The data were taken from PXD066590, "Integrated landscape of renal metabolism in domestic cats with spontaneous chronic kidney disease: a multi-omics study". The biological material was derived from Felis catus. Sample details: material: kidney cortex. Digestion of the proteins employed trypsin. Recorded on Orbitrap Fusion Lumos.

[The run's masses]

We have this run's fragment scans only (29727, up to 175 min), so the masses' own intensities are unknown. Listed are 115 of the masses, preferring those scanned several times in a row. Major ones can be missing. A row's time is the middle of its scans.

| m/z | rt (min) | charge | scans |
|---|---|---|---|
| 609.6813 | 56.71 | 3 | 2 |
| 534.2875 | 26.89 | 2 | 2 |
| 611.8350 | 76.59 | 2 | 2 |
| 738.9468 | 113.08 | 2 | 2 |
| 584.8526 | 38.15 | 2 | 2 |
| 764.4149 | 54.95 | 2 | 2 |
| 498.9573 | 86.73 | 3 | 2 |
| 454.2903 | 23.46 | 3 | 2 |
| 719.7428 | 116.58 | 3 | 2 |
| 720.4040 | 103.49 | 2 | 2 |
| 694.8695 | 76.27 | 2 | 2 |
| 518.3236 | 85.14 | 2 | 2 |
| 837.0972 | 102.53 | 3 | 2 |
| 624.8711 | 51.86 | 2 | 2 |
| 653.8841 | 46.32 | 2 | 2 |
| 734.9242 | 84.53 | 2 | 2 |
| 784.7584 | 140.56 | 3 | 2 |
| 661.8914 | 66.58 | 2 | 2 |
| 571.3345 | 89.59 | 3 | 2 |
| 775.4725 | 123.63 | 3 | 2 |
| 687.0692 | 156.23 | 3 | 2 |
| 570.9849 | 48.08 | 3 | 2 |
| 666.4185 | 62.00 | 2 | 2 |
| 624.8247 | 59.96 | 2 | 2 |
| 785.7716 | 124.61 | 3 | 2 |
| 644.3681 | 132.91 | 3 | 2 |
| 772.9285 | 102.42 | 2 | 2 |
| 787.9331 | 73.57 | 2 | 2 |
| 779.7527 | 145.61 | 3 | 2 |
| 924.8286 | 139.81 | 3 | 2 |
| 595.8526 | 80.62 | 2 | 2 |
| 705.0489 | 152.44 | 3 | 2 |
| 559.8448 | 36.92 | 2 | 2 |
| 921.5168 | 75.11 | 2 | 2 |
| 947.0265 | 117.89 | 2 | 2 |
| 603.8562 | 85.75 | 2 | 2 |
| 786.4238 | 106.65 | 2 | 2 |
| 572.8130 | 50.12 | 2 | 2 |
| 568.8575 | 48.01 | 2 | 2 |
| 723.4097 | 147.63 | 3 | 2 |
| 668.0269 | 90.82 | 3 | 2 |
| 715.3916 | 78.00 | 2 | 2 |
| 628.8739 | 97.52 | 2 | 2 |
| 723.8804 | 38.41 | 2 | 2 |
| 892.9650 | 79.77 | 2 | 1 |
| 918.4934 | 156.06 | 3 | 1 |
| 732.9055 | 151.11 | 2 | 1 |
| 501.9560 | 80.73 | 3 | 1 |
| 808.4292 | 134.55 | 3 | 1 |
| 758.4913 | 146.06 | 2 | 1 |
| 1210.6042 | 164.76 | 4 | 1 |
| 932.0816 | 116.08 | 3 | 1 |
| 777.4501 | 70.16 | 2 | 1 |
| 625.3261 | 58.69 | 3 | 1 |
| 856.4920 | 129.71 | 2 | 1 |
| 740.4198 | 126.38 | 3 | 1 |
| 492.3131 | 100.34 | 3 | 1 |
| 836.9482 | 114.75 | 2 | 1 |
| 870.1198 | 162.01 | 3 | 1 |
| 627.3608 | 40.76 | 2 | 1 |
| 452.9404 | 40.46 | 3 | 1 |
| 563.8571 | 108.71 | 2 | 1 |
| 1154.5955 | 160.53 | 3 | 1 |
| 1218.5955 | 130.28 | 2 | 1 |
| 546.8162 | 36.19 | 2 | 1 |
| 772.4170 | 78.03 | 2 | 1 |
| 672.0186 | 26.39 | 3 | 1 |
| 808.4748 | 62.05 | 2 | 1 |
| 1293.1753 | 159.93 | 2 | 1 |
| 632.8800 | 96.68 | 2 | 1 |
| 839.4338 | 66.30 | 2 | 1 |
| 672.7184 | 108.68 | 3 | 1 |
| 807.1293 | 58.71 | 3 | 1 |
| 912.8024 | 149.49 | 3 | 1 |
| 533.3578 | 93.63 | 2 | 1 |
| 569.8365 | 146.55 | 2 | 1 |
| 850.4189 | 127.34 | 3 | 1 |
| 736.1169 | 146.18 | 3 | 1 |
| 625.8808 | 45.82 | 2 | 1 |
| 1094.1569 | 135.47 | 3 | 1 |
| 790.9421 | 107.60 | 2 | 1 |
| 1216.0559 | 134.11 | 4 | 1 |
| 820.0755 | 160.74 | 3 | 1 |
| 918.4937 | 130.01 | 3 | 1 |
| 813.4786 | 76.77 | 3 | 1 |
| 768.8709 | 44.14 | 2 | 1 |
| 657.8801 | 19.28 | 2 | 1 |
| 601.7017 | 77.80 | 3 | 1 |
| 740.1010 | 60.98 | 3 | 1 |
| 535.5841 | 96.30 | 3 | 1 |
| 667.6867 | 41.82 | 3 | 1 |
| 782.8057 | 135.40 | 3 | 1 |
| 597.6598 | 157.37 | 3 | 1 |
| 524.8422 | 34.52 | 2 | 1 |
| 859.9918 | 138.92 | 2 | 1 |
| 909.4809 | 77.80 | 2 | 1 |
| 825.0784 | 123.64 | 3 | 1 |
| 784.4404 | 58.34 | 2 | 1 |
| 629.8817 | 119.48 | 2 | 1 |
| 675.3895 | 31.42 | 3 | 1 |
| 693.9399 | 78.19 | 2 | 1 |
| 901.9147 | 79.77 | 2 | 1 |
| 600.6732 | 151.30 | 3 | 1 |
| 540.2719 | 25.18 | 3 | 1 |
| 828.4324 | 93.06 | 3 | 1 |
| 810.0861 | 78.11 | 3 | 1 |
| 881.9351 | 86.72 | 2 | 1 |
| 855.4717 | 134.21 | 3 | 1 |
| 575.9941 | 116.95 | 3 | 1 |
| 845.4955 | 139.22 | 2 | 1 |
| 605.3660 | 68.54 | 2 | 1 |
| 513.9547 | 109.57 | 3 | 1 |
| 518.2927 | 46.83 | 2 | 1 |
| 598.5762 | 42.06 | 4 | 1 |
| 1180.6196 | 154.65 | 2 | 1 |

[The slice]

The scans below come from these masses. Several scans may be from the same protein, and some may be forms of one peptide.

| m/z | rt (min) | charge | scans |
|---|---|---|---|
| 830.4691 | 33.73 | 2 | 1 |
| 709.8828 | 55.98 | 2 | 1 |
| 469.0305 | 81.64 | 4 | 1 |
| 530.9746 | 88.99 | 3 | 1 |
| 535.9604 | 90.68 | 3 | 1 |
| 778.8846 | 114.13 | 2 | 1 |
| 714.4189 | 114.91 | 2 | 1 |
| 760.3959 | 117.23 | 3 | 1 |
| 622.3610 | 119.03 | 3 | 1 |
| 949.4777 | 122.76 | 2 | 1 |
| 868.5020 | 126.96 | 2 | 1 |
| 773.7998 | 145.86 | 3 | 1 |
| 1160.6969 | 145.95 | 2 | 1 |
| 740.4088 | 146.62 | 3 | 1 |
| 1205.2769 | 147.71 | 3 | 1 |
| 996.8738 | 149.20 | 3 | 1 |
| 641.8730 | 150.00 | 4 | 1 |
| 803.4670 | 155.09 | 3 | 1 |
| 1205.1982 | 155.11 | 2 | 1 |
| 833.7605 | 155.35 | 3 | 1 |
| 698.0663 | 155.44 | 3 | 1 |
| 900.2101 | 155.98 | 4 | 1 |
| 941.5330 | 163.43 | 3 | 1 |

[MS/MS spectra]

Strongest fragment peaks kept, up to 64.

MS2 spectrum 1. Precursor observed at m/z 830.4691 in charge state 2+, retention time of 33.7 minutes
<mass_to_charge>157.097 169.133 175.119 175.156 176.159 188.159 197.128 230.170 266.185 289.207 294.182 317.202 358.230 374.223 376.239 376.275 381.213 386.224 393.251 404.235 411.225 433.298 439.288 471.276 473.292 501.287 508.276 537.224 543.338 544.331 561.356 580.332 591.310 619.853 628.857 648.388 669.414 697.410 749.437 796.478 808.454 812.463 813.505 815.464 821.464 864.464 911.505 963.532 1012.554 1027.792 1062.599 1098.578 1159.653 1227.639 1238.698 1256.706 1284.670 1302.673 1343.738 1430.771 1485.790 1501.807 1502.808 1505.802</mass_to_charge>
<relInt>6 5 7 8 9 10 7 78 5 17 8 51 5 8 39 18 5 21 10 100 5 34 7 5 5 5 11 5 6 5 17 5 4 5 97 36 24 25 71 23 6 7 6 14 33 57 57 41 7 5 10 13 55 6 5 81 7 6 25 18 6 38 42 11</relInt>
Interpreted peaks:
376.275 y1
433.298 y2
561.356 y3
648.388 y4
749.437 y5
864.464 y6
963.532 y7
1062.599 y8
1159.653 y9
580.332 y9^2+
1256.706 y10
628.857 y10^2+
1343.738 y11
317.202 b1
404.235 b2
501.287 b3
697.410 b5
796.478 b6
911.505 b7
1012.554 b8
1227.639 b10
1284.670 b11
544.331 y3-NH3
1238.698 y10-H2O
619.853 y10-H2O^2+
386.224 b2-H2O
289.207 a1
376.239 a2
473.292 a3
669.414 a5
821.464 p-H2O^2+
169.133 int PV-CO
197.128 int PV
294.182 int PPV
381.213 int SPPV
393.251 int PPVV
411.225 int PVVD
508.276 int PPVVD
230.170 cleaved tag
Call: [+229.1629]-SSPPVVDTSQGK[+229.1629]
Estimated confidence: secure, 99%
Alternatives: none
Protein: Carboxylic ester hydrolase (CES-K1, Q766D7)

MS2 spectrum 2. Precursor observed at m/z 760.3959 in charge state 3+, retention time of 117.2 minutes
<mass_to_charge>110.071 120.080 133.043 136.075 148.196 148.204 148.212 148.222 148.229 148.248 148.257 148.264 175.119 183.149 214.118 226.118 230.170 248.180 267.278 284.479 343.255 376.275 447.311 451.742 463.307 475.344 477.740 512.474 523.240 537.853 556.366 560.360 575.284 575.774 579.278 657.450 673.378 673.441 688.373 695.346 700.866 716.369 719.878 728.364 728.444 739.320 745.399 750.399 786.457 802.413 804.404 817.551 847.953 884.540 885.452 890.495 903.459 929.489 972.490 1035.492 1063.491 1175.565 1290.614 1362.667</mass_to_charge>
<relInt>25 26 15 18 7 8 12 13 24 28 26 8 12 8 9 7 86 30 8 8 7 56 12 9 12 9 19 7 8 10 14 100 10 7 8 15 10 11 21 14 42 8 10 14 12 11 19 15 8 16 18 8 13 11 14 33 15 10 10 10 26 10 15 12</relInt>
Interpreted peaks:
376.275 y1
463.307 y2
560.360 y3
673.441 y4
890.495 y6
575.284 b3
688.373 b4
802.413 b6
903.459 b7
1063.491 b8
1290.614 b10
728.364 b5-NH3
885.452 b7-H2O
1035.492 a8
133.043 immonium C(cam)
230.170 cleaved tag
Call: [+229.1629]-N[+0.9840]ETLGGTC[+57.0215]LNVGC[+57.0215]IPSK[+229.1629]
Estimated confidence: probable, 95%
Alternatives: none
Protein: Dihydrolipoyl dehydrogenase (DLD, A0ABI7X6D9)

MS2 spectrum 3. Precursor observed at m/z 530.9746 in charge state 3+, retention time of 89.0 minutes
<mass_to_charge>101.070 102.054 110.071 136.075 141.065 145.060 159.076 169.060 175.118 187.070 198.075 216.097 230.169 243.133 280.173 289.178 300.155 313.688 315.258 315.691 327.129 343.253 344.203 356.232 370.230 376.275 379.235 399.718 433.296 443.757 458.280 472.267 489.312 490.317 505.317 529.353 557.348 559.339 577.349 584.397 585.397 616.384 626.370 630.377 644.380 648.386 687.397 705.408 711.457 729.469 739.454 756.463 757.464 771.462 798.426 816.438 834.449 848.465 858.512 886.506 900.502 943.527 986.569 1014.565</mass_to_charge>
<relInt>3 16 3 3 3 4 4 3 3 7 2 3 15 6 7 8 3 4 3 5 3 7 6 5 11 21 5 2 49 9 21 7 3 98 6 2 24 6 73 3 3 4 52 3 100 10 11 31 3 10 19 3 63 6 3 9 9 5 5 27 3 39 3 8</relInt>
Interpreted peaks:
376.275 y1
433.296 y2
490.317 y3
577.349 y4
289.178 y4^2+
648.386 y5
705.408 y6
834.449 y7
343.253 b1
458.280 b2
557.348 b3
644.380 b4
757.464 b5
886.506 b6
943.527 b7
1014.565 b8
559.339 y4-H2O
280.173 y4-H2O^2+
630.377 y5-H2O
315.691 y5-H2O^2+
687.397 y6-H2O
344.203 y6-H2O^2+
816.438 y7-H2O
626.370 b4-H2O
739.454 b5-H2O
315.258 a1
529.353 a3
616.384 a4
729.469 a5
858.512 a6
986.569 a8
141.065 int AS-H2O
145.060 int SG
159.076 int AS
169.060 int EG-H2O
187.070 int EG
216.097 int GAS
243.133 int IE
300.155 int IEG
102.054 immonium E
230.169 cleaved tag
Call: [+229.1629]-IDVSIEGASGGK[+229.1629]
Estimated confidence: secure, 99%
Alternatives: none
Protein: Dihydrolipoyl dehydrogenase (DLD, A0ABI7X6D9)

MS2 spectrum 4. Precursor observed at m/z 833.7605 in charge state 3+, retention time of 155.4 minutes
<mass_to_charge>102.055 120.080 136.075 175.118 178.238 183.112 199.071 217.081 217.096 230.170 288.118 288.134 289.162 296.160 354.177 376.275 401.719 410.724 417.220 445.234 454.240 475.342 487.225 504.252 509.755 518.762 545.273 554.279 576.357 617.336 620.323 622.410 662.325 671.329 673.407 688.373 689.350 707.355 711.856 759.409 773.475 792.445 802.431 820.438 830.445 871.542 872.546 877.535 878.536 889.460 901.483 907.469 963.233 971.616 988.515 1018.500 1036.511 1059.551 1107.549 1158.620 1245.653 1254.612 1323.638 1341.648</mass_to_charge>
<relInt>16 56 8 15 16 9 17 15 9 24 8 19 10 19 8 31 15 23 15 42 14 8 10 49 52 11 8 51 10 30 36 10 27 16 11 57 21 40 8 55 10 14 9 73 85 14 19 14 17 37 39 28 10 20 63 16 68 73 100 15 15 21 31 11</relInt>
Interpreted peaks:
175.118 y1
289.162 y2
417.220 y3
504.252 y4
617.336 y5
688.373 y6
759.409 y7
830.445 y8
901.483 y9
988.515 y10
1059.551 y11
1158.620 y12
1245.653 y13
620.323 b3
707.355 b4
820.438 b5
907.469 b6
1036.511 b7
1107.549 b8
1254.612 b9
1341.648 b10
487.225 y4-NH3
689.350 b4-H2O
802.431 b5-H2O
889.460 b6-H2O
1018.500 b7-H2O
1323.638 b10-H2O
792.445 a5
199.071 int ES-H2O
217.081 int ES
288.118 int SEA
102.055 immonium E
120.080 immonium F
230.170 cleaved tag
Call: [+229.1629]-NFESLSEAFSVASAAAALSQNR
Estimated confidence: secure, 99%
Alternatives: none
Protein: Dolichyl-diphosphooligosaccharide--protein glycosyltransferase subunit 2 (RPN2, A0ABI8AH34)

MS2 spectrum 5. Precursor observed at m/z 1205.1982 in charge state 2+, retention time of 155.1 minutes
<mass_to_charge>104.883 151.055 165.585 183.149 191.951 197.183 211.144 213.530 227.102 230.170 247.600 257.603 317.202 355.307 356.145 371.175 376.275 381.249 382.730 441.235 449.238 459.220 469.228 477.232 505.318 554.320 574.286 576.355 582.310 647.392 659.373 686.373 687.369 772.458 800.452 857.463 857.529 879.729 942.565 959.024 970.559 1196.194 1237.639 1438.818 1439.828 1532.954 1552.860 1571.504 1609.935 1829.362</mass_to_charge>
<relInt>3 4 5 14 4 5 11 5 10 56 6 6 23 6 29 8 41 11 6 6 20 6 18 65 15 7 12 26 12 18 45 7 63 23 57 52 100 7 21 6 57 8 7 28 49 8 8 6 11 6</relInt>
Interpreted peaks:
376.275 y1
505.318 y2
576.355 y3
647.392 y4
857.529 y6
317.202 b1
477.232 b2
574.286 b3
687.369 b4
800.452 b5
970.559 b7
459.220 b2-H2O
449.238 a2
659.373 a4
772.458 a5
942.565 a7
1196.194 p-NH3^2+
183.149 int PI-CO
211.144 int PI
227.102 int PE
356.145 int PEE
371.175 int C[+57.0215]PI
381.249 int PIIG
469.228 int IPEE
582.310 int PEELI
230.170 cleaved tag
Call: [+229.1629]-SC[+57.0215]PIIGIPEELIPLAAEK[+229.1629] selected as M+1
Estimated confidence: secure, 99%
Alternatives: none
Protein: Carboxylic ester hydrolase (CES-K1, Q766D7)

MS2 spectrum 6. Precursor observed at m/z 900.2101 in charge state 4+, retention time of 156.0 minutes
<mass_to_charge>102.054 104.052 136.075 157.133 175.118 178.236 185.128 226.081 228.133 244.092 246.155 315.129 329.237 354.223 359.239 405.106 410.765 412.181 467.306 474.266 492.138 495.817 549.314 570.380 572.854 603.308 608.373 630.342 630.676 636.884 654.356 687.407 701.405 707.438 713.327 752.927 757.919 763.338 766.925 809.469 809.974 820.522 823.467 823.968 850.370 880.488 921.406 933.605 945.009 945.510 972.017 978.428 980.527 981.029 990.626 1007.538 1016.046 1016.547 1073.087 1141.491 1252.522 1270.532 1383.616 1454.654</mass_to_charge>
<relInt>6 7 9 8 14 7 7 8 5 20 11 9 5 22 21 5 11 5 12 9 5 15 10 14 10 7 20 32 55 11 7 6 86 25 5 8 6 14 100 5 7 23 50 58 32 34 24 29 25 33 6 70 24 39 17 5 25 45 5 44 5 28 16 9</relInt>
Interpreted peaks:
175.118 y1
246.155 y2
359.239 y3
474.266 y4
603.308 y5
763.338 y6
850.370 y7
921.406 y8
978.428 y9
1141.491 y10
1270.532 y11
1383.616 y12
1454.654 y13
329.237 b1
570.380 b4
707.438 b5
354.223 b5^2+
820.522 b6
410.765 b6^2+
933.605 b7
467.306 b7^2+
990.626 b8
495.817 b8^2+
572.854 b10^2+
608.373 b11^2+
636.884 b12^2+
701.405 b13^2+
766.925 b14^2+
823.467 b15^2+
880.488 b16^2+
945.009 b17^2+
980.527 b18^2+
1016.046 b19^2+
1252.522 y11-H2O
757.919 b14-H2O^2+
972.017 b18-NH3^2+
1007.538 b19-NH3^2+
157.133 int AL-CO
185.128 int AL
226.081 int NE-H2O
228.133 int IN
244.092 int NE
315.129 int NEA
405.106 int C[+57.0215]ED
412.181 int PGAGE
492.138 int SC[+57.0215]ED
102.054 immonium E
104.052 immonium M
136.075 immonium Y
823.968 b15^2+ M+1
945.510 b17^2+ M+1
981.029 b18^2+ M+1
1016.547 b19^2+ M+1
Call: [+229.1629]-VLGAHILGPGAGEMINEAALALEYGASC[+57.0215]EDIAR
Estimated confidence: secure, 99%
Alternatives: none
Protein: Dihydrolipoyl dehydrogenase (DLD, A0ABI7X6D9)

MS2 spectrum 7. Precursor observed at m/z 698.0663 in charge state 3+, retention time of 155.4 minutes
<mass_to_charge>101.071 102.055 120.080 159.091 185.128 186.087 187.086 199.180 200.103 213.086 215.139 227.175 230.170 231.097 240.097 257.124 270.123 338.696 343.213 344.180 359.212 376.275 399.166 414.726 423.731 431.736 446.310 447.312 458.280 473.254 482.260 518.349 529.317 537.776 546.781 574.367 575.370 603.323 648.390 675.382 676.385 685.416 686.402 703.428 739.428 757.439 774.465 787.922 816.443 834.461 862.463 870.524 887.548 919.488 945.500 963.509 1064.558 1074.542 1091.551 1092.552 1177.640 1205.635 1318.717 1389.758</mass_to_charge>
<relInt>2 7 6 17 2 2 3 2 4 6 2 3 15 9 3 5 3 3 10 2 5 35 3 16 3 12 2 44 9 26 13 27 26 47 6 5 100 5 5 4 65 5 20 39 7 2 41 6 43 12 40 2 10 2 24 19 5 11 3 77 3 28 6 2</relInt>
Interpreted peaks:
376.275 y1
447.312 y2
518.349 y3
575.370 y4
703.428 y5
774.465 y6
887.548 y7
359.212 b1
458.280 b2
529.317 b3
676.385 b4
862.463 b5
963.509 b6
1092.552 b7
1205.635 b8
1318.717 b9
1389.758 b10
686.402 y5-NH3
757.439 y6-NH3
870.524 y7-NH3
945.500 b6-H2O
1074.542 b7-H2O
648.390 a4
1064.558 a7
1177.640 a8
185.128 int LA
186.087 int QG
199.180 int LL-CO
200.103 int AQ
213.086 int TE-H2O
227.175 int LL
231.097 int TE
257.124 int AQG
344.180 int TEL
101.071 immonium Q
102.055 immonium E
120.080 immonium F
159.091 immonium W
230.170 cleaved tag
Call: [+229.1629]-EVAFWTELLAQGAAK[+229.1629]
Estimated confidence: secure, 99%
Alternatives: none
Protein: Carboxylic ester hydrolase (CES-K1, Q766D7)

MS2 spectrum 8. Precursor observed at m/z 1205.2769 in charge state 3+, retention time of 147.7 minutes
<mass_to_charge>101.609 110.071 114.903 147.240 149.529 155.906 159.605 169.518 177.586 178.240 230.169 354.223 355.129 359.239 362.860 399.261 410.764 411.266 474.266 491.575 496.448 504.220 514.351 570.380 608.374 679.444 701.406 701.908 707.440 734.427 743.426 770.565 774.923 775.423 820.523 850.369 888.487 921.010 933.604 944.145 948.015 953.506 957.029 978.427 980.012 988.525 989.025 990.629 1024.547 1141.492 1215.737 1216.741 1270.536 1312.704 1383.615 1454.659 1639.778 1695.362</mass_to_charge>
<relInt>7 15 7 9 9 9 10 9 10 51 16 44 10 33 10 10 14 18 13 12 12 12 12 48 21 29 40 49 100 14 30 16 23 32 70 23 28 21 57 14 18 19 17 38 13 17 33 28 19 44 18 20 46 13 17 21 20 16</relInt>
Relative to scan 6, the neutral mass is about 16.00 Da heavier. Shared peaks include that scan's y3, y4, y7, y9, y10, y11, y12 and y13. Shifted by that mass, divided by the ion's charge: scan 6's b14^2+ to 774.923, b16^2+ to 888.487, b18^2+ to 988.525.
Interpreted peaks:
359.239 y3
474.266 y4
850.369 y7
978.427 y9
1141.492 y10
1270.536 y11
1383.615 y12
1454.659 y13
570.380 b4
707.440 b5
354.223 b5^2+
820.523 b6
410.764 b6^2+
933.604 b7
990.629 b8
1215.737 b11
608.374 b11^2+
701.406 b13^2+
774.923 b14^2+
888.487 b16^2+
988.525 b18^2+
980.012 b18-NH3^2+
679.444 a5
110.071 immonium H
230.169 cleaved tag
701.908 b13^2+ M+1
775.423 b14^2+ M+1
989.025 b18^2+ M+1
1216.741 b11 M+1
Call: [+229.1629]-VLGAHILGPGAGEM[+15.9949]INEAALALEYGASC[+57.0215]EDIAR
Estimated confidence: secure, 99%
Alternatives: none
Protein: Dihydrolipoyl dehydrogenase (DLD, A0ABI7X6D9)

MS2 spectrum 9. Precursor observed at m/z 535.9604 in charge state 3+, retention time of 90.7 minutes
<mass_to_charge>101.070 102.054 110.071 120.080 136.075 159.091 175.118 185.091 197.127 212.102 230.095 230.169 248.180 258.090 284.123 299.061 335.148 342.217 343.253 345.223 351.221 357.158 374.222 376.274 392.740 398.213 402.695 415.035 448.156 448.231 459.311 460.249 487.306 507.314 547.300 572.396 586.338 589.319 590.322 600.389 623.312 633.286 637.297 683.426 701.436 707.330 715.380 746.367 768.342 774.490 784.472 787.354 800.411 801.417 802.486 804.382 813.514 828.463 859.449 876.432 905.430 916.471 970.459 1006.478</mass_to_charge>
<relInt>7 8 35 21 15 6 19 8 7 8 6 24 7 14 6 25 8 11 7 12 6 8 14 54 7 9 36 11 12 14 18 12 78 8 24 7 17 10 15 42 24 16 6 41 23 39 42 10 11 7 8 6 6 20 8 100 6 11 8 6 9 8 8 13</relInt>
Interpreted peaks:
175.118 y1
335.148 y2
448.231 y3
547.300 y4
707.330 y5
804.382 y6
402.695 y6^2+
905.430 y7
1006.478 y8
374.222 b2
487.306 b3
600.389 b4
701.436 b5
802.486 b6
787.354 y6-NH3
683.426 b5-H2O
784.472 b6-H2O
459.311 a3
572.396 a4
774.490 a6
230.095 int PC[+57.0215]-CO
258.090 int PC[+57.0215]
357.158 int PC[+57.0215]V
230.169 cleaved tag
Call: [+229.1629]-GSIITTPC[+57.0215]VIC[+57.0215]R
Estimated confidence: secure, 99%
Alternatives: none
Protein: DnaJ heat shock protein family (Hsp40) member A3 (DNAJA3, A0ABI7WH61)

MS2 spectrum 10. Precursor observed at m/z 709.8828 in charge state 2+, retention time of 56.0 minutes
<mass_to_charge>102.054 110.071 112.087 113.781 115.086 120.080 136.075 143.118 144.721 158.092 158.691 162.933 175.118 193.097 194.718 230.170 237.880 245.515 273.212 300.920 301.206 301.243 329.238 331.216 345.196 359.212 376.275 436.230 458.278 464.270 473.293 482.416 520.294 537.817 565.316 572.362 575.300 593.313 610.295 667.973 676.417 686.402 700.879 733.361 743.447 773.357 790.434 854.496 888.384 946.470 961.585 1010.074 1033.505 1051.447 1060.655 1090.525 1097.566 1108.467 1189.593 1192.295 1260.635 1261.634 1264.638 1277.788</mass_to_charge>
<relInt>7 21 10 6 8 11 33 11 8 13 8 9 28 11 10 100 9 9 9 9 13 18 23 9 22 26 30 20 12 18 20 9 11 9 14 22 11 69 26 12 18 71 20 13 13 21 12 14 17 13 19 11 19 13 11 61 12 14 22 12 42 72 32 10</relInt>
Interpreted peaks:
175.118 y1
436.230 y3
733.361 y6
946.470 y8
1033.505 y9
1090.525 y10
329.238 b1
473.293 b3
572.362 b4
686.402 b5
854.496 b7
158.092 y1-NH3
301.243 a1
700.879 p-H2O^2+
102.054 immonium E
112.087 immonium R-NH3
120.080 immonium F
230.170 cleaved tag
Call: [+229.1629]-VGSVNPAENFR
Estimated confidence: secure, 99%
Alternatives: none
Protein: X-ray repair cross-complementing protein 5 (XRCC5, A0ABI7YKN4)

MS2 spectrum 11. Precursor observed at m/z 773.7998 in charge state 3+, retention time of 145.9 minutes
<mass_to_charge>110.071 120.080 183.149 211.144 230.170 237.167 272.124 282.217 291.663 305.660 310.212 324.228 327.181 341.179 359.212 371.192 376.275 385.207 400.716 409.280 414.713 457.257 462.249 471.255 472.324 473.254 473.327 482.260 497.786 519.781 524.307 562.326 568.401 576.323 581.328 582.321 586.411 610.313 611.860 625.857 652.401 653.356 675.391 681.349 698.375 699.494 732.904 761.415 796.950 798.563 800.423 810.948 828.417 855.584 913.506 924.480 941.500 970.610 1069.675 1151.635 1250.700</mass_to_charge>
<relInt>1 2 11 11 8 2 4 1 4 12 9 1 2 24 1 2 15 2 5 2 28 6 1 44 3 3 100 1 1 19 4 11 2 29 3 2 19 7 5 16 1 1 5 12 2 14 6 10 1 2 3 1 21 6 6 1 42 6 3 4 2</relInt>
Interpreted peaks:
376.275 y1
473.327 y2
237.167 y2^2+
586.411 y3
699.494 y4
798.563 y5
855.584 y6
970.610 y7
1069.675 y8
359.212 b1
473.254 b2
610.313 b3
305.660 b3^2+
681.349 b4
341.179 b4^2+
828.417 b5
414.713 b5^2+
941.500 b6
471.255 b6^2+
519.781 b7^2+
1151.635 b8
576.323 b8^2+
1250.700 b9
625.857 b9^2+
675.391 b10^2+
732.904 b11^2+
761.415 b12^2+
810.948 b13^2+
568.401 y3-H2O
924.480 b6-NH3
462.249 b6-H2O^2+
582.321 a3
653.356 a4
800.423 a5
913.506 a6
183.149 int LP-CO
211.144 int LP
272.124 int VDG
310.212 int PIV
324.228 int LPI
371.192 int VVDG
385.207 int DGVL
409.280 int PIVV
524.307 int PIVVD
581.328 int PIVVDG
110.071 immonium H
120.080 immonium F
230.170 cleaved tag
Call: [+229.1629]-ENHAFLPIVVDGVLLPK[+229.1629]
Estimated confidence: secure, 99%
Alternatives: none
Protein: Carboxylic ester hydrolase (CES-K1, Q766D7)

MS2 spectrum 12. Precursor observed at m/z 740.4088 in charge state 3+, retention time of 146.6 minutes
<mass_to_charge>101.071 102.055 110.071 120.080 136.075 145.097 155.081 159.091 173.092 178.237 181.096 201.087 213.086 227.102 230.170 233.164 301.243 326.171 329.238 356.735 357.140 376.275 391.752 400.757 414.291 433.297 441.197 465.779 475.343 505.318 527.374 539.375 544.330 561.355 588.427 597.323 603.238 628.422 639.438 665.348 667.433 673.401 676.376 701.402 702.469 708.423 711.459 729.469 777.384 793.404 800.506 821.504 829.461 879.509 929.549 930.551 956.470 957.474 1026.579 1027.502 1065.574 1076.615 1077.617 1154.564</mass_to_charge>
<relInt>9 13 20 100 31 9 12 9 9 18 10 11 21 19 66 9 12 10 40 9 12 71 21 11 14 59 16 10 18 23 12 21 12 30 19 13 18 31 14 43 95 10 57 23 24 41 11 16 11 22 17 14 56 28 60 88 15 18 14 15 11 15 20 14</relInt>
Interpreted peaks:
376.275 y1
433.297 y2
561.355 y3
708.423 y4
821.504 y5
1065.574 y7
597.323 y8^2+
329.238 b1
539.375 b3
667.433 b4
879.509 b6
1026.579 b7
544.330 y3-NH3
301.243 a1
639.438 a4
603.238 int PDFQD
101.071 immonium Q
102.055 immonium E
120.080 immonium F
230.170 cleaved tag
Call: [+229.1629]-VPLQPDFQDELFQGK[+229.1629]
Estimated confidence: secure, 99%
Alternatives: none
Protein: Lipocalin/cytosolic fatty-acid binding domain-containing protein (A0ABI7YJ76)
Likely interfering peptide: [+229.1629]-LALTTAEFLAYQC[+57.0215]EK[+229.1629], 3+, precursor 739.41. Ions: b2 414.291, y2 505.318, b3 527.374, b4 628.422, y3 665.348, b5 729.469, y4 793.404, b6 800.506, b7 929.549, y5 956.470, y6 1027.502, b8 1076.615

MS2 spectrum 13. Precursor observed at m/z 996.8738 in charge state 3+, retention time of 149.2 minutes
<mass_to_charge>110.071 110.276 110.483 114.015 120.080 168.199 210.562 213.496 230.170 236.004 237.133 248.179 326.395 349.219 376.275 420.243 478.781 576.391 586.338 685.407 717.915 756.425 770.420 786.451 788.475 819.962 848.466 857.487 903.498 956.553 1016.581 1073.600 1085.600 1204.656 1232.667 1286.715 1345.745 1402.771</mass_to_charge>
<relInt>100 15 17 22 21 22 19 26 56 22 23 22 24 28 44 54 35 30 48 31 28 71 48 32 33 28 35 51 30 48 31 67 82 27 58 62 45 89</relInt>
Interpreted peaks:
376.275 y1
576.391 y3
586.338 b4
685.407 b5
786.451 b6
857.487 b7
956.553 b8
1085.600 b9
1232.667 b10
1345.745 b11
1402.771 b12
770.420 b13^2+
819.962 b14^2+
848.466 b15^2+
903.498 y6-CH4SO
1016.581 y7-CH4SO
1073.600 y8-CH4SO
1286.715 y11-CH4SO
237.133 int HV
110.071 immonium H
120.080 immonium F
230.170 cleaved tag
Call: [+229.1629]-LGADVTAVEFLGHVGGVGIDM[+15.9949]EISK[+229.1629]
Estimated confidence: secure, 99%
Alternatives: none
Protein: Dihydrolipoyl dehydrogenase (DLD, A0ABI7X6D9)

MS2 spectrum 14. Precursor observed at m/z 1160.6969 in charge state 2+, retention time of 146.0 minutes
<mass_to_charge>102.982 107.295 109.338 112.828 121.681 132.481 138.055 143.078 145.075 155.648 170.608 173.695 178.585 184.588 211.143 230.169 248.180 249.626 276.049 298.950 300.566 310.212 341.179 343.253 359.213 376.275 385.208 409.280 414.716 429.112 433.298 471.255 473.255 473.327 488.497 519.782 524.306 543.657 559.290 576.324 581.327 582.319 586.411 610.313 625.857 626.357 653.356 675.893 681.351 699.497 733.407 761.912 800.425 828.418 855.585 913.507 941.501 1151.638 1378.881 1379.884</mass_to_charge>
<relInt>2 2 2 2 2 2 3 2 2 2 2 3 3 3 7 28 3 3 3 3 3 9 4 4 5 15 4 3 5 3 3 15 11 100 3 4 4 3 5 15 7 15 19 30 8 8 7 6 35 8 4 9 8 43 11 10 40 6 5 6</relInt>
Interpreted peaks:
376.275 y1
473.327 y2
586.411 y3
699.497 y4
855.585 y6
1378.881 y11
359.213 b1
473.255 b2
610.313 b3
681.351 b4
828.418 b5
941.501 b6
1151.638 b8
576.324 b8^2+
625.857 b9^2+
582.319 a3
653.356 a4
800.425 a5
913.507 a6
211.143 int LP
310.212 int PIV
385.208 int DGVL
409.280 int PIVV
524.306 int PIVVD
581.327 int PIVVDG
230.169 cleaved tag
626.357 b9^2+ M+1
1379.884 y11 M+1
Call: [+229.1629]-ENHAFLPIVVDGVLLPK[+229.1629] selected as M+1
Estimated confidence: secure, 99%
Alternatives: none
Protein: Carboxylic ester hydrolase (CES-K1, Q766D7)

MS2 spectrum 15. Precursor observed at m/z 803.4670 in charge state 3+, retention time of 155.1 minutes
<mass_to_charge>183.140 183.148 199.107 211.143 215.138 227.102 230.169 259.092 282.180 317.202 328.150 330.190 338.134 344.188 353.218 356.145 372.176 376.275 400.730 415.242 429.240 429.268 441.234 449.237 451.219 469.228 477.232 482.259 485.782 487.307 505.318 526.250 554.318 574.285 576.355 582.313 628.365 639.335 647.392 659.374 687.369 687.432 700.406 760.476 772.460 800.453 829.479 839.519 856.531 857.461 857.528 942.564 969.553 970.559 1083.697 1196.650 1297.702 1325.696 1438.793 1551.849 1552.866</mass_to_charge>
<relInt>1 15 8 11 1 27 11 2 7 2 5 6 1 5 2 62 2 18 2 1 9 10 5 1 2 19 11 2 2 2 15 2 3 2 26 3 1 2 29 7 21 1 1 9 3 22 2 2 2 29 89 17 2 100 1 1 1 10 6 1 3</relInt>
Interpreted peaks:
376.275 y1
505.318 y2
576.355 y3
647.392 y4
760.476 y5
857.528 y6
429.268 y6^2+
1083.697 y8
317.202 b1
477.232 b2
574.285 b3
687.369 b4
800.453 b5
970.559 b7
1196.650 b9
1325.696 b10
487.307 y2-H2O
839.519 y6-H2O
449.237 a2
659.374 a4
772.460 a5
942.564 a7
1297.702 a10
183.148 int PI-CO
199.107 int PE-CO
211.143 int PI
227.102 int PE
259.092 int EE
282.180 int PLA
338.134 int PEE-H2O
353.218 int PLAA
356.145 int PEE
372.176 int EEL
469.228 int IPEE
482.259 int PLAAE
582.313 int PEELI
230.169 cleaved tag
Call: [+229.1629]-SC[+57.0215]PIIGIPEELIPLAAEK[+229.1629]
Estimated confidence: secure, 99%
Alternatives: none
Protein: Carboxylic ester hydrolase (CES-K1, Q766D7)

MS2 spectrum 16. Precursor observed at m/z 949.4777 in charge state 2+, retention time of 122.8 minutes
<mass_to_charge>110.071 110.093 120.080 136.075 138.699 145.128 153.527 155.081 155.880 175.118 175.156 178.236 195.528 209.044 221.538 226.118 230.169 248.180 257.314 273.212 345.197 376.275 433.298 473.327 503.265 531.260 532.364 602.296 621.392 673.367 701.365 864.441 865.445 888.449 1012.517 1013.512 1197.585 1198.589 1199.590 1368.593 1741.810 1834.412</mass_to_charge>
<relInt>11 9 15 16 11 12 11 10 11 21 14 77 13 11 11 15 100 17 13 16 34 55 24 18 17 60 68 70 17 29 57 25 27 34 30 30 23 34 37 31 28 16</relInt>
Interpreted peaks:
376.275 y1
433.298 y2
532.364 y3
864.441 y6
1197.585 y8
345.197 b1
531.260 b3
602.296 b4
701.365 b5
503.265 a3
673.367 a5
120.080 immonium F
230.169 cleaved tag
865.445 y6 M+1
Call: [+229.1629]-DGEAVWFGC[+57.0215]DVGK[+229.1629]
Estimated confidence: secure, 99%
Alternatives: none
Protein: Bleomycin hydrolase (BLMH, A0ABI8A9U7)

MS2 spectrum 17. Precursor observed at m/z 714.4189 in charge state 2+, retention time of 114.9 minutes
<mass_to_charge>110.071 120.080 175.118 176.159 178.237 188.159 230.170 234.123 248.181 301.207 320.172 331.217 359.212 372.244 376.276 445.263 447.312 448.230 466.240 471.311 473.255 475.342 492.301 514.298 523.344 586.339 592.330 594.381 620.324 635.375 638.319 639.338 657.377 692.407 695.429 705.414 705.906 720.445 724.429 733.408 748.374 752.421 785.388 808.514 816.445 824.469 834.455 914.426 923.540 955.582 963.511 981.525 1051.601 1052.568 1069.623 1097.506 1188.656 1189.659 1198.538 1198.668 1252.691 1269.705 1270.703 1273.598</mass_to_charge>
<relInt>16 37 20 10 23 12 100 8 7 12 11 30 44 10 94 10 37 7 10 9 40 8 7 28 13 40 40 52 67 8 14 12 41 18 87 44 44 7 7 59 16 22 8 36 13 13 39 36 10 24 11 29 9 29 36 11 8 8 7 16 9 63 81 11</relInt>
Interpreted peaks:
376.276 y1
447.312 y2
594.381 y3
695.429 y4
808.514 y5
955.582 y6
1069.623 y7
359.212 b1
473.255 b2
620.324 b3
733.408 b4
834.455 b5
981.525 b6
1052.568 b7
816.445 b5-H2O
963.511 b6-H2O
331.217 a1
445.263 a2
592.330 a3
705.414 p-H2O^2+
705.906 p-NH3^2+
120.080 immonium F
230.170 cleaved tag
Call: [+229.1629]-ENFITFAK[+229.1629]
Estimated confidence: secure, 99%
Alternatives: none
Protein: Lipocalin/cytosolic fatty-acid binding domain-containing protein (A0ABI7YJ76)

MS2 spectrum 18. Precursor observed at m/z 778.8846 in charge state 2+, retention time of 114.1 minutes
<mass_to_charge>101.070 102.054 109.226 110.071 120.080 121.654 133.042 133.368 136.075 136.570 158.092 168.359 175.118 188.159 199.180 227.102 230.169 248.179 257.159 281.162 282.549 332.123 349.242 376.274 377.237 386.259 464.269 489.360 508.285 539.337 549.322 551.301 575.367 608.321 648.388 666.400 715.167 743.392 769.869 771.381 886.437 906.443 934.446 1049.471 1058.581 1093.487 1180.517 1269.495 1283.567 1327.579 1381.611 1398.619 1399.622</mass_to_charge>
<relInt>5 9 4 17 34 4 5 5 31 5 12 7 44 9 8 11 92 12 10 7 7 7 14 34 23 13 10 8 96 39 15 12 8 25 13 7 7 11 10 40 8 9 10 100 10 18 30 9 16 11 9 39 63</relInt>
Interpreted peaks:
175.118 y1
508.285 y4
1093.487 y9
1180.517 y10
377.237 b1
464.269 b2
551.301 b3
608.321 b4
771.381 b5
934.446 b6
1049.471 b7
1283.567 b9
158.092 y1-NH3
257.159 y2-NH3
349.242 a1
743.392 a5
769.869 p-H2O^2+
120.080 immonium F
136.075 immonium Y
230.169 cleaved tag
Call: [+229.1629]-FSSGYYDFSVR
Estimated confidence: secure, 99%
Alternatives: none
Protein: Dolichyl-diphosphooligosaccharide--protein glycosyltransferase subunit 2 (RPN2, A0ABI8AH34)

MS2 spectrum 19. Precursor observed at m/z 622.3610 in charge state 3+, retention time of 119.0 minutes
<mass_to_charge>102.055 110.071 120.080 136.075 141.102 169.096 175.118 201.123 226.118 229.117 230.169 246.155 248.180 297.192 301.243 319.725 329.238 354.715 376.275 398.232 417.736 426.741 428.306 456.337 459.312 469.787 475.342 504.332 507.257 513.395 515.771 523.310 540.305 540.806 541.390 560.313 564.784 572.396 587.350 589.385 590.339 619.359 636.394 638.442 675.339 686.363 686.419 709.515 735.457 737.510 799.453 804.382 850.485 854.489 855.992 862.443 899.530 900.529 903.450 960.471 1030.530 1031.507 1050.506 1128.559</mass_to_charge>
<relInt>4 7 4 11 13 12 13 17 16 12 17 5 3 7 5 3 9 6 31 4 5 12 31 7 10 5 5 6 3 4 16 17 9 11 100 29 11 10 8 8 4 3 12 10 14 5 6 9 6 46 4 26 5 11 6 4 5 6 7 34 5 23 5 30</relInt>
Interpreted peaks:
175.118 y1
560.313 y5
675.339 y6
804.382 y7
903.450 y8
960.471 y9
1031.507 y10
1128.559 y11
564.784 y11^2+
329.238 b1
428.306 b2
541.390 b3
638.442 b4
737.510 b5
507.257 y10-H2O^2+
301.243 a1
513.395 a3
709.515 a5
141.102 int PA-CO
169.096 int PA
201.123 int TV
226.118 int PAG
229.117 int VE
102.055 immonium E
230.169 cleaved tag
Call: [+229.1629]-VVIPVPAGVEDGQTVR
Estimated confidence: secure, 99%
Alternatives: none
Protein: DnaJ heat shock protein family (Hsp40) member A3 (DNAJA3, A0ABI7WH61)

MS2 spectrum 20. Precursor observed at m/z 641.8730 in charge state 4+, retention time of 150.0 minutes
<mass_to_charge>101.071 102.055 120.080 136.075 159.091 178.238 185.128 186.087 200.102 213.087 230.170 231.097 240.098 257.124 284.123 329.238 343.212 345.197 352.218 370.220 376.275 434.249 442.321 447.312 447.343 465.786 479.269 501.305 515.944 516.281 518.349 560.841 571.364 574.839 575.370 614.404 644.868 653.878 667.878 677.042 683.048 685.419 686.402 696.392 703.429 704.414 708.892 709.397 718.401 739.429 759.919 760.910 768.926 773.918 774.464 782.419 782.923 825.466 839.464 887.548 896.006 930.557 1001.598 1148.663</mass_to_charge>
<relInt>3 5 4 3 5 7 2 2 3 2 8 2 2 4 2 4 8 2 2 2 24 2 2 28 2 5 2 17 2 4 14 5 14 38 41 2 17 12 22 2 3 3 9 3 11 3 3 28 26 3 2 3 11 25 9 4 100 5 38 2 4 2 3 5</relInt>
Against scan 7, the neutral mass is about 472.29 Da heavier. Recurring here: that scan's y1, y2, y3, y4, y5, y6 and y7. Shifted by that mass: that scan's b2 to 930.557 (b4 here), b3 to 1001.598 (b5 here), b4 to 1148.663 (b6 here).
Interpreted peaks:
376.275 y1
447.312 y2
518.349 y3
575.370 y4
703.429 y5
352.218 y5^2+
774.464 y6
887.548 y7
434.249 y14^4+
345.197 b1
930.557 b4
465.786 b4^2+
1001.598 b5
501.305 b5^2+
1148.663 b6
574.839 b6^2+
667.878 b7^2+
718.401 b8^2+
782.923 b9^2+
839.464 b10^2+
896.006 b11^2+
686.402 y5-NH3
709.397 b8-H2O^2+
773.918 b9-H2O^2+
185.128 int LA
186.087 int QG
200.102 int AQ
213.087 int TE-H2O
231.097 int TE
257.124 int AQG
101.071 immonium Q
102.055 immonium E
120.080 immonium F
159.091 immonium W
230.170 cleaved tag
Call: [+229.1629]-DK[+229.1629]EVAFWTELLAQGAAK[+229.1629]
Estimated confidence: secure, 99%
Alternatives: none
Protein: Carboxylic ester hydrolase (CES-K1, Q766D7)

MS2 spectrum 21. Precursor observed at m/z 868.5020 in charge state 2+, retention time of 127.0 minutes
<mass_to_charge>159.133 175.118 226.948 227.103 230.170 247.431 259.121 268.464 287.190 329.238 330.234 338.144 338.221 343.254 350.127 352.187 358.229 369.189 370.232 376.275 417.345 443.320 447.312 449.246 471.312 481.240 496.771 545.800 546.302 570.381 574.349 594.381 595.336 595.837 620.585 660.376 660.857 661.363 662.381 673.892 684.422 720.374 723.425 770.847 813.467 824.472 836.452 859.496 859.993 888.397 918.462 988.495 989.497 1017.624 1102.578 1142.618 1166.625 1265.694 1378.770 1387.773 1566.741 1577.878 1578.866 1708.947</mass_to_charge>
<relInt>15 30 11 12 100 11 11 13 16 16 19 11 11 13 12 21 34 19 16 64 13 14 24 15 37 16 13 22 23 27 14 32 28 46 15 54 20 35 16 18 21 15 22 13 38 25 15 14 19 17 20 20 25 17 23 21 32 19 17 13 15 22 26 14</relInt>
Interpreted peaks: nothing assigned
Call: unidentified

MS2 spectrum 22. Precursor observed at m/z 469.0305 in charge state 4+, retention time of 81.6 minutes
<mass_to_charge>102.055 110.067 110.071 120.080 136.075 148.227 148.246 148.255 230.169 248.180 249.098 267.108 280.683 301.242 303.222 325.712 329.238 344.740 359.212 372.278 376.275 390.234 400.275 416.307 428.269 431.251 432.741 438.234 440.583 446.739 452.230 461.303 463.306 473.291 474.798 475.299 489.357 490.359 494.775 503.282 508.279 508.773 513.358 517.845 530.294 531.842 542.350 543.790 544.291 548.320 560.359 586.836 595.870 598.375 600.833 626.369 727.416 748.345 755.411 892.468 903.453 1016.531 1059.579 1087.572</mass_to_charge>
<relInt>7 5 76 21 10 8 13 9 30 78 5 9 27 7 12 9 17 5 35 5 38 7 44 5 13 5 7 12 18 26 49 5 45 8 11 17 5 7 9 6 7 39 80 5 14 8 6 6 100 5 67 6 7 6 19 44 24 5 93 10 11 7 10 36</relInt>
Interpreted peaks:
376.275 y1
463.306 y2
560.359 y3
280.683 y3^2+
903.453 b5
452.230 b5^2+
1016.531 b6
508.773 b6^2+
1087.572 b7
544.291 b7^2+
600.833 b8^2+
542.350 y3-H2O
1059.579 a7
102.055 immonium E
230.169 cleaved tag
Call: [+229.1629]-RVC[+57.0215]EEIAIIPSK[+229.1629]
Estimated confidence: secure, 98%
Alternatives: none
Protein: Small ribosomal subunit protein eS17 (RPS17, P63275)

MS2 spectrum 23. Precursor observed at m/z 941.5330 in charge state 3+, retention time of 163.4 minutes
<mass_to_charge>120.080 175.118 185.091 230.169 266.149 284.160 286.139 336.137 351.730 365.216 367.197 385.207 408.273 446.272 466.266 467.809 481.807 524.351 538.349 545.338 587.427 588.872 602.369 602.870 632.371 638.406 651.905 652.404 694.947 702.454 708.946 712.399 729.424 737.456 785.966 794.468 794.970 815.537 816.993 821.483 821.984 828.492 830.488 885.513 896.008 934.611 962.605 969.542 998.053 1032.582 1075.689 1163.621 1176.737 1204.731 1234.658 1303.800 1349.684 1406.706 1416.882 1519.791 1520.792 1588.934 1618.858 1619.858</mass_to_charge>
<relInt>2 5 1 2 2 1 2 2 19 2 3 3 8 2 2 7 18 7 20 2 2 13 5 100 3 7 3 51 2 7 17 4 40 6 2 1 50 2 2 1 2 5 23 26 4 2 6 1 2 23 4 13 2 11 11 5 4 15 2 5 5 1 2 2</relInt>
Interpreted peaks:
175.118 y1
446.272 y4
545.338 y5
632.371 y6
729.424 y7
365.216 y7^2+
828.492 y8
885.513 y9
1032.582 y10
1163.621 y11
1234.658 y12
1349.684 y13
1406.706 y14
1519.791 y15
1618.858 y16
587.427 b1
702.454 b2
351.730 b2^2+
815.537 b3
408.273 b3^2+
962.605 b4
481.807 b4^2+
1075.689 b5
538.349 b5^2+
1204.731 b6
602.870 b6^2+
1303.800 b7
652.404 b7^2+
1416.882 b8
708.946 b8^2+
737.456 b9^2+
1588.934 b10
794.970 b10^2+
830.488 b11^2+
896.008 b12^2+
969.542 b13^2+
998.053 b14^2+
712.399 y7-NH3
785.966 b10-H2O^2+
821.483 b11-H2O^2+
934.611 a4
1176.737 a6
185.091 int PS
266.149 int VPS-H2O
284.160 int VPS
286.139 int LGD
336.137 int MFG
385.207 int VLGD
120.080 immonium F
230.169 cleaved tag
821.984 b11-H2O^2+ M+1
1520.792 y15 M+1
1619.858 y16 M+1
Call: [+229.1629]-K[+229.1629]DLFLEVLGDAMFGVPSVTVAR
Estimated confidence: secure, 99%
Alternatives: none
Protein: Carboxylic ester hydrolase (CES-K1, Q766D7)

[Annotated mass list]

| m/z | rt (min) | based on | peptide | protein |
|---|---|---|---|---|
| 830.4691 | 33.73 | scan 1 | [+229.1629]-SSPPVVDTSQGK[+229.1629] | CES-K1 |
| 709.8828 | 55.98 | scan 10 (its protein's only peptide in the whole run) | [+229.1629]-VGSVNPAENFR | XRCC5 (rests on one peptide) |
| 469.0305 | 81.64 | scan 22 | [+229.1629]-RVC[+57.0215]EEIAIIPSK[+229.1629] | RPS17 |
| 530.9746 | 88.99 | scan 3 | [+229.1629]-IDVSIEGASGGK[+229.1629] | DLD |
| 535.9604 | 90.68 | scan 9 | [+229.1629]-GSIITTPC[+57.0215]VIC[+57.0215]R | DNAJA3 |
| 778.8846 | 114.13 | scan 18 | [+229.1629]-FSSGYYDFSVR | RPN2 |
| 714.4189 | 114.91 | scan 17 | [+229.1629]-ENFITFAK[+229.1629] | Lipocalin/cytosolic fatty-acid binding domain-containing protein (A0ABI7YJ76) |
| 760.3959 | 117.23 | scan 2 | [+229.1629]-N[+0.9840]ETLGGTC[+57.0215]LNVGC[+57.0215]IPSK[+229.1629] | DLD |
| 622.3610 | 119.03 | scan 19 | [+229.1629]-VVIPVPAGVEDGQTVR | DNAJA3 |
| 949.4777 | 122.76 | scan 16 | [+229.1629]-DGEAVWFGC[+57.0215]DVGK[+229.1629] | BLMH |
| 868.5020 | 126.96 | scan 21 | not assigned | - |
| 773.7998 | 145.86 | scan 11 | [+229.1629]-ENHAFLPIVVDGVLLPK[+229.1629] | CES-K1 |
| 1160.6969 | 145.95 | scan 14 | [+229.1629]-ENHAFLPIVVDGVLLPK[+229.1629] selected as M+1 | CES-K1 |
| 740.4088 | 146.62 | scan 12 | [+229.1629]-VPLQPDFQDELFQGK[+229.1629] | Lipocalin/cytosolic fatty-acid binding domain-containing protein (A0ABI7YJ76) |
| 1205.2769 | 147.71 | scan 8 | [+229.1629]-VLGAHILGPGAGEM[+15.9949]INEAALALEYGASC[+57.0215]EDIAR | DLD |
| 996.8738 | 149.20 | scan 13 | [+229.1629]-LGADVTAVEFLGHVGGVGIDM[+15.9949]EISK[+229.1629] | DLD |
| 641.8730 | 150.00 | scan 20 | [+229.1629]-DK[+229.1629]EVAFWTELLAQGAAK[+229.1629] | CES-K1 |
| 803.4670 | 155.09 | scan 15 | [+229.1629]-SC[+57.0215]PIIGIPEELIPLAAEK[+229.1629] | CES-K1 |
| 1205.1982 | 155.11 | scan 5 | [+229.1629]-SC[+57.0215]PIIGIPEELIPLAAEK[+229.1629] selected as M+1 | CES-K1 |
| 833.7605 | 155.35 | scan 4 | [+229.1629]-NFESLSEAFSVASAAAALSQNR | RPN2 |
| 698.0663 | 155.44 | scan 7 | [+229.1629]-EVAFWTELLAQGAAK[+229.1629] | CES-K1 |
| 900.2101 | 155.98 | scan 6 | [+229.1629]-VLGAHILGPGAGEMINEAALALEYGASC[+57.0215]EDIAR | DLD |
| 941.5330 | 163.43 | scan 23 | [+229.1629]-K[+229.1629]DLFLEVLGDAMFGVPSVTVAR | CES-K1 |

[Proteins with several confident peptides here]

- Scans 1, 5, 7, 11, 14, 15, 20 and 23: 6 peptides of Carboxylic ester hydrolase (CES-K1, Q766D7). These scans cover residues 22-33, 314-330, 384-401, 413-434 and 540-556 of its 566 residues.
- Scans 2, 3, 6, 8 and 13: 4 peptides of Dihydrolipoyl dehydrogenase (DLD, A0ABI7X6D9). These scans cover residues 73-89, 235-259, 289-300 and 450-482 of its 509 residues.
- Scans 4 and 18: 2 peptides of Dolichyl-diphosphooligosaccharide--protein glycosyltransferase subunit 2 (RPN2, A0ABI8AH34). These scans cover residues 287-308 and 383-393 of its 673 residues.
- Scans 9 and 19: 2 peptides of DnaJ heat shock protein family (Hsp40) member A3 (DNAJA3, A0ABI7WH61). These scans cover residues 280-291 and 302-317 of its 478 residues.
- Scans 12 and 17: 2 peptides of Lipocalin/cytosolic fatty-acid binding domain-containing protein (A0ABI7YJ76). These scans cover residues 144-158 and 278-285 of its 306 residues.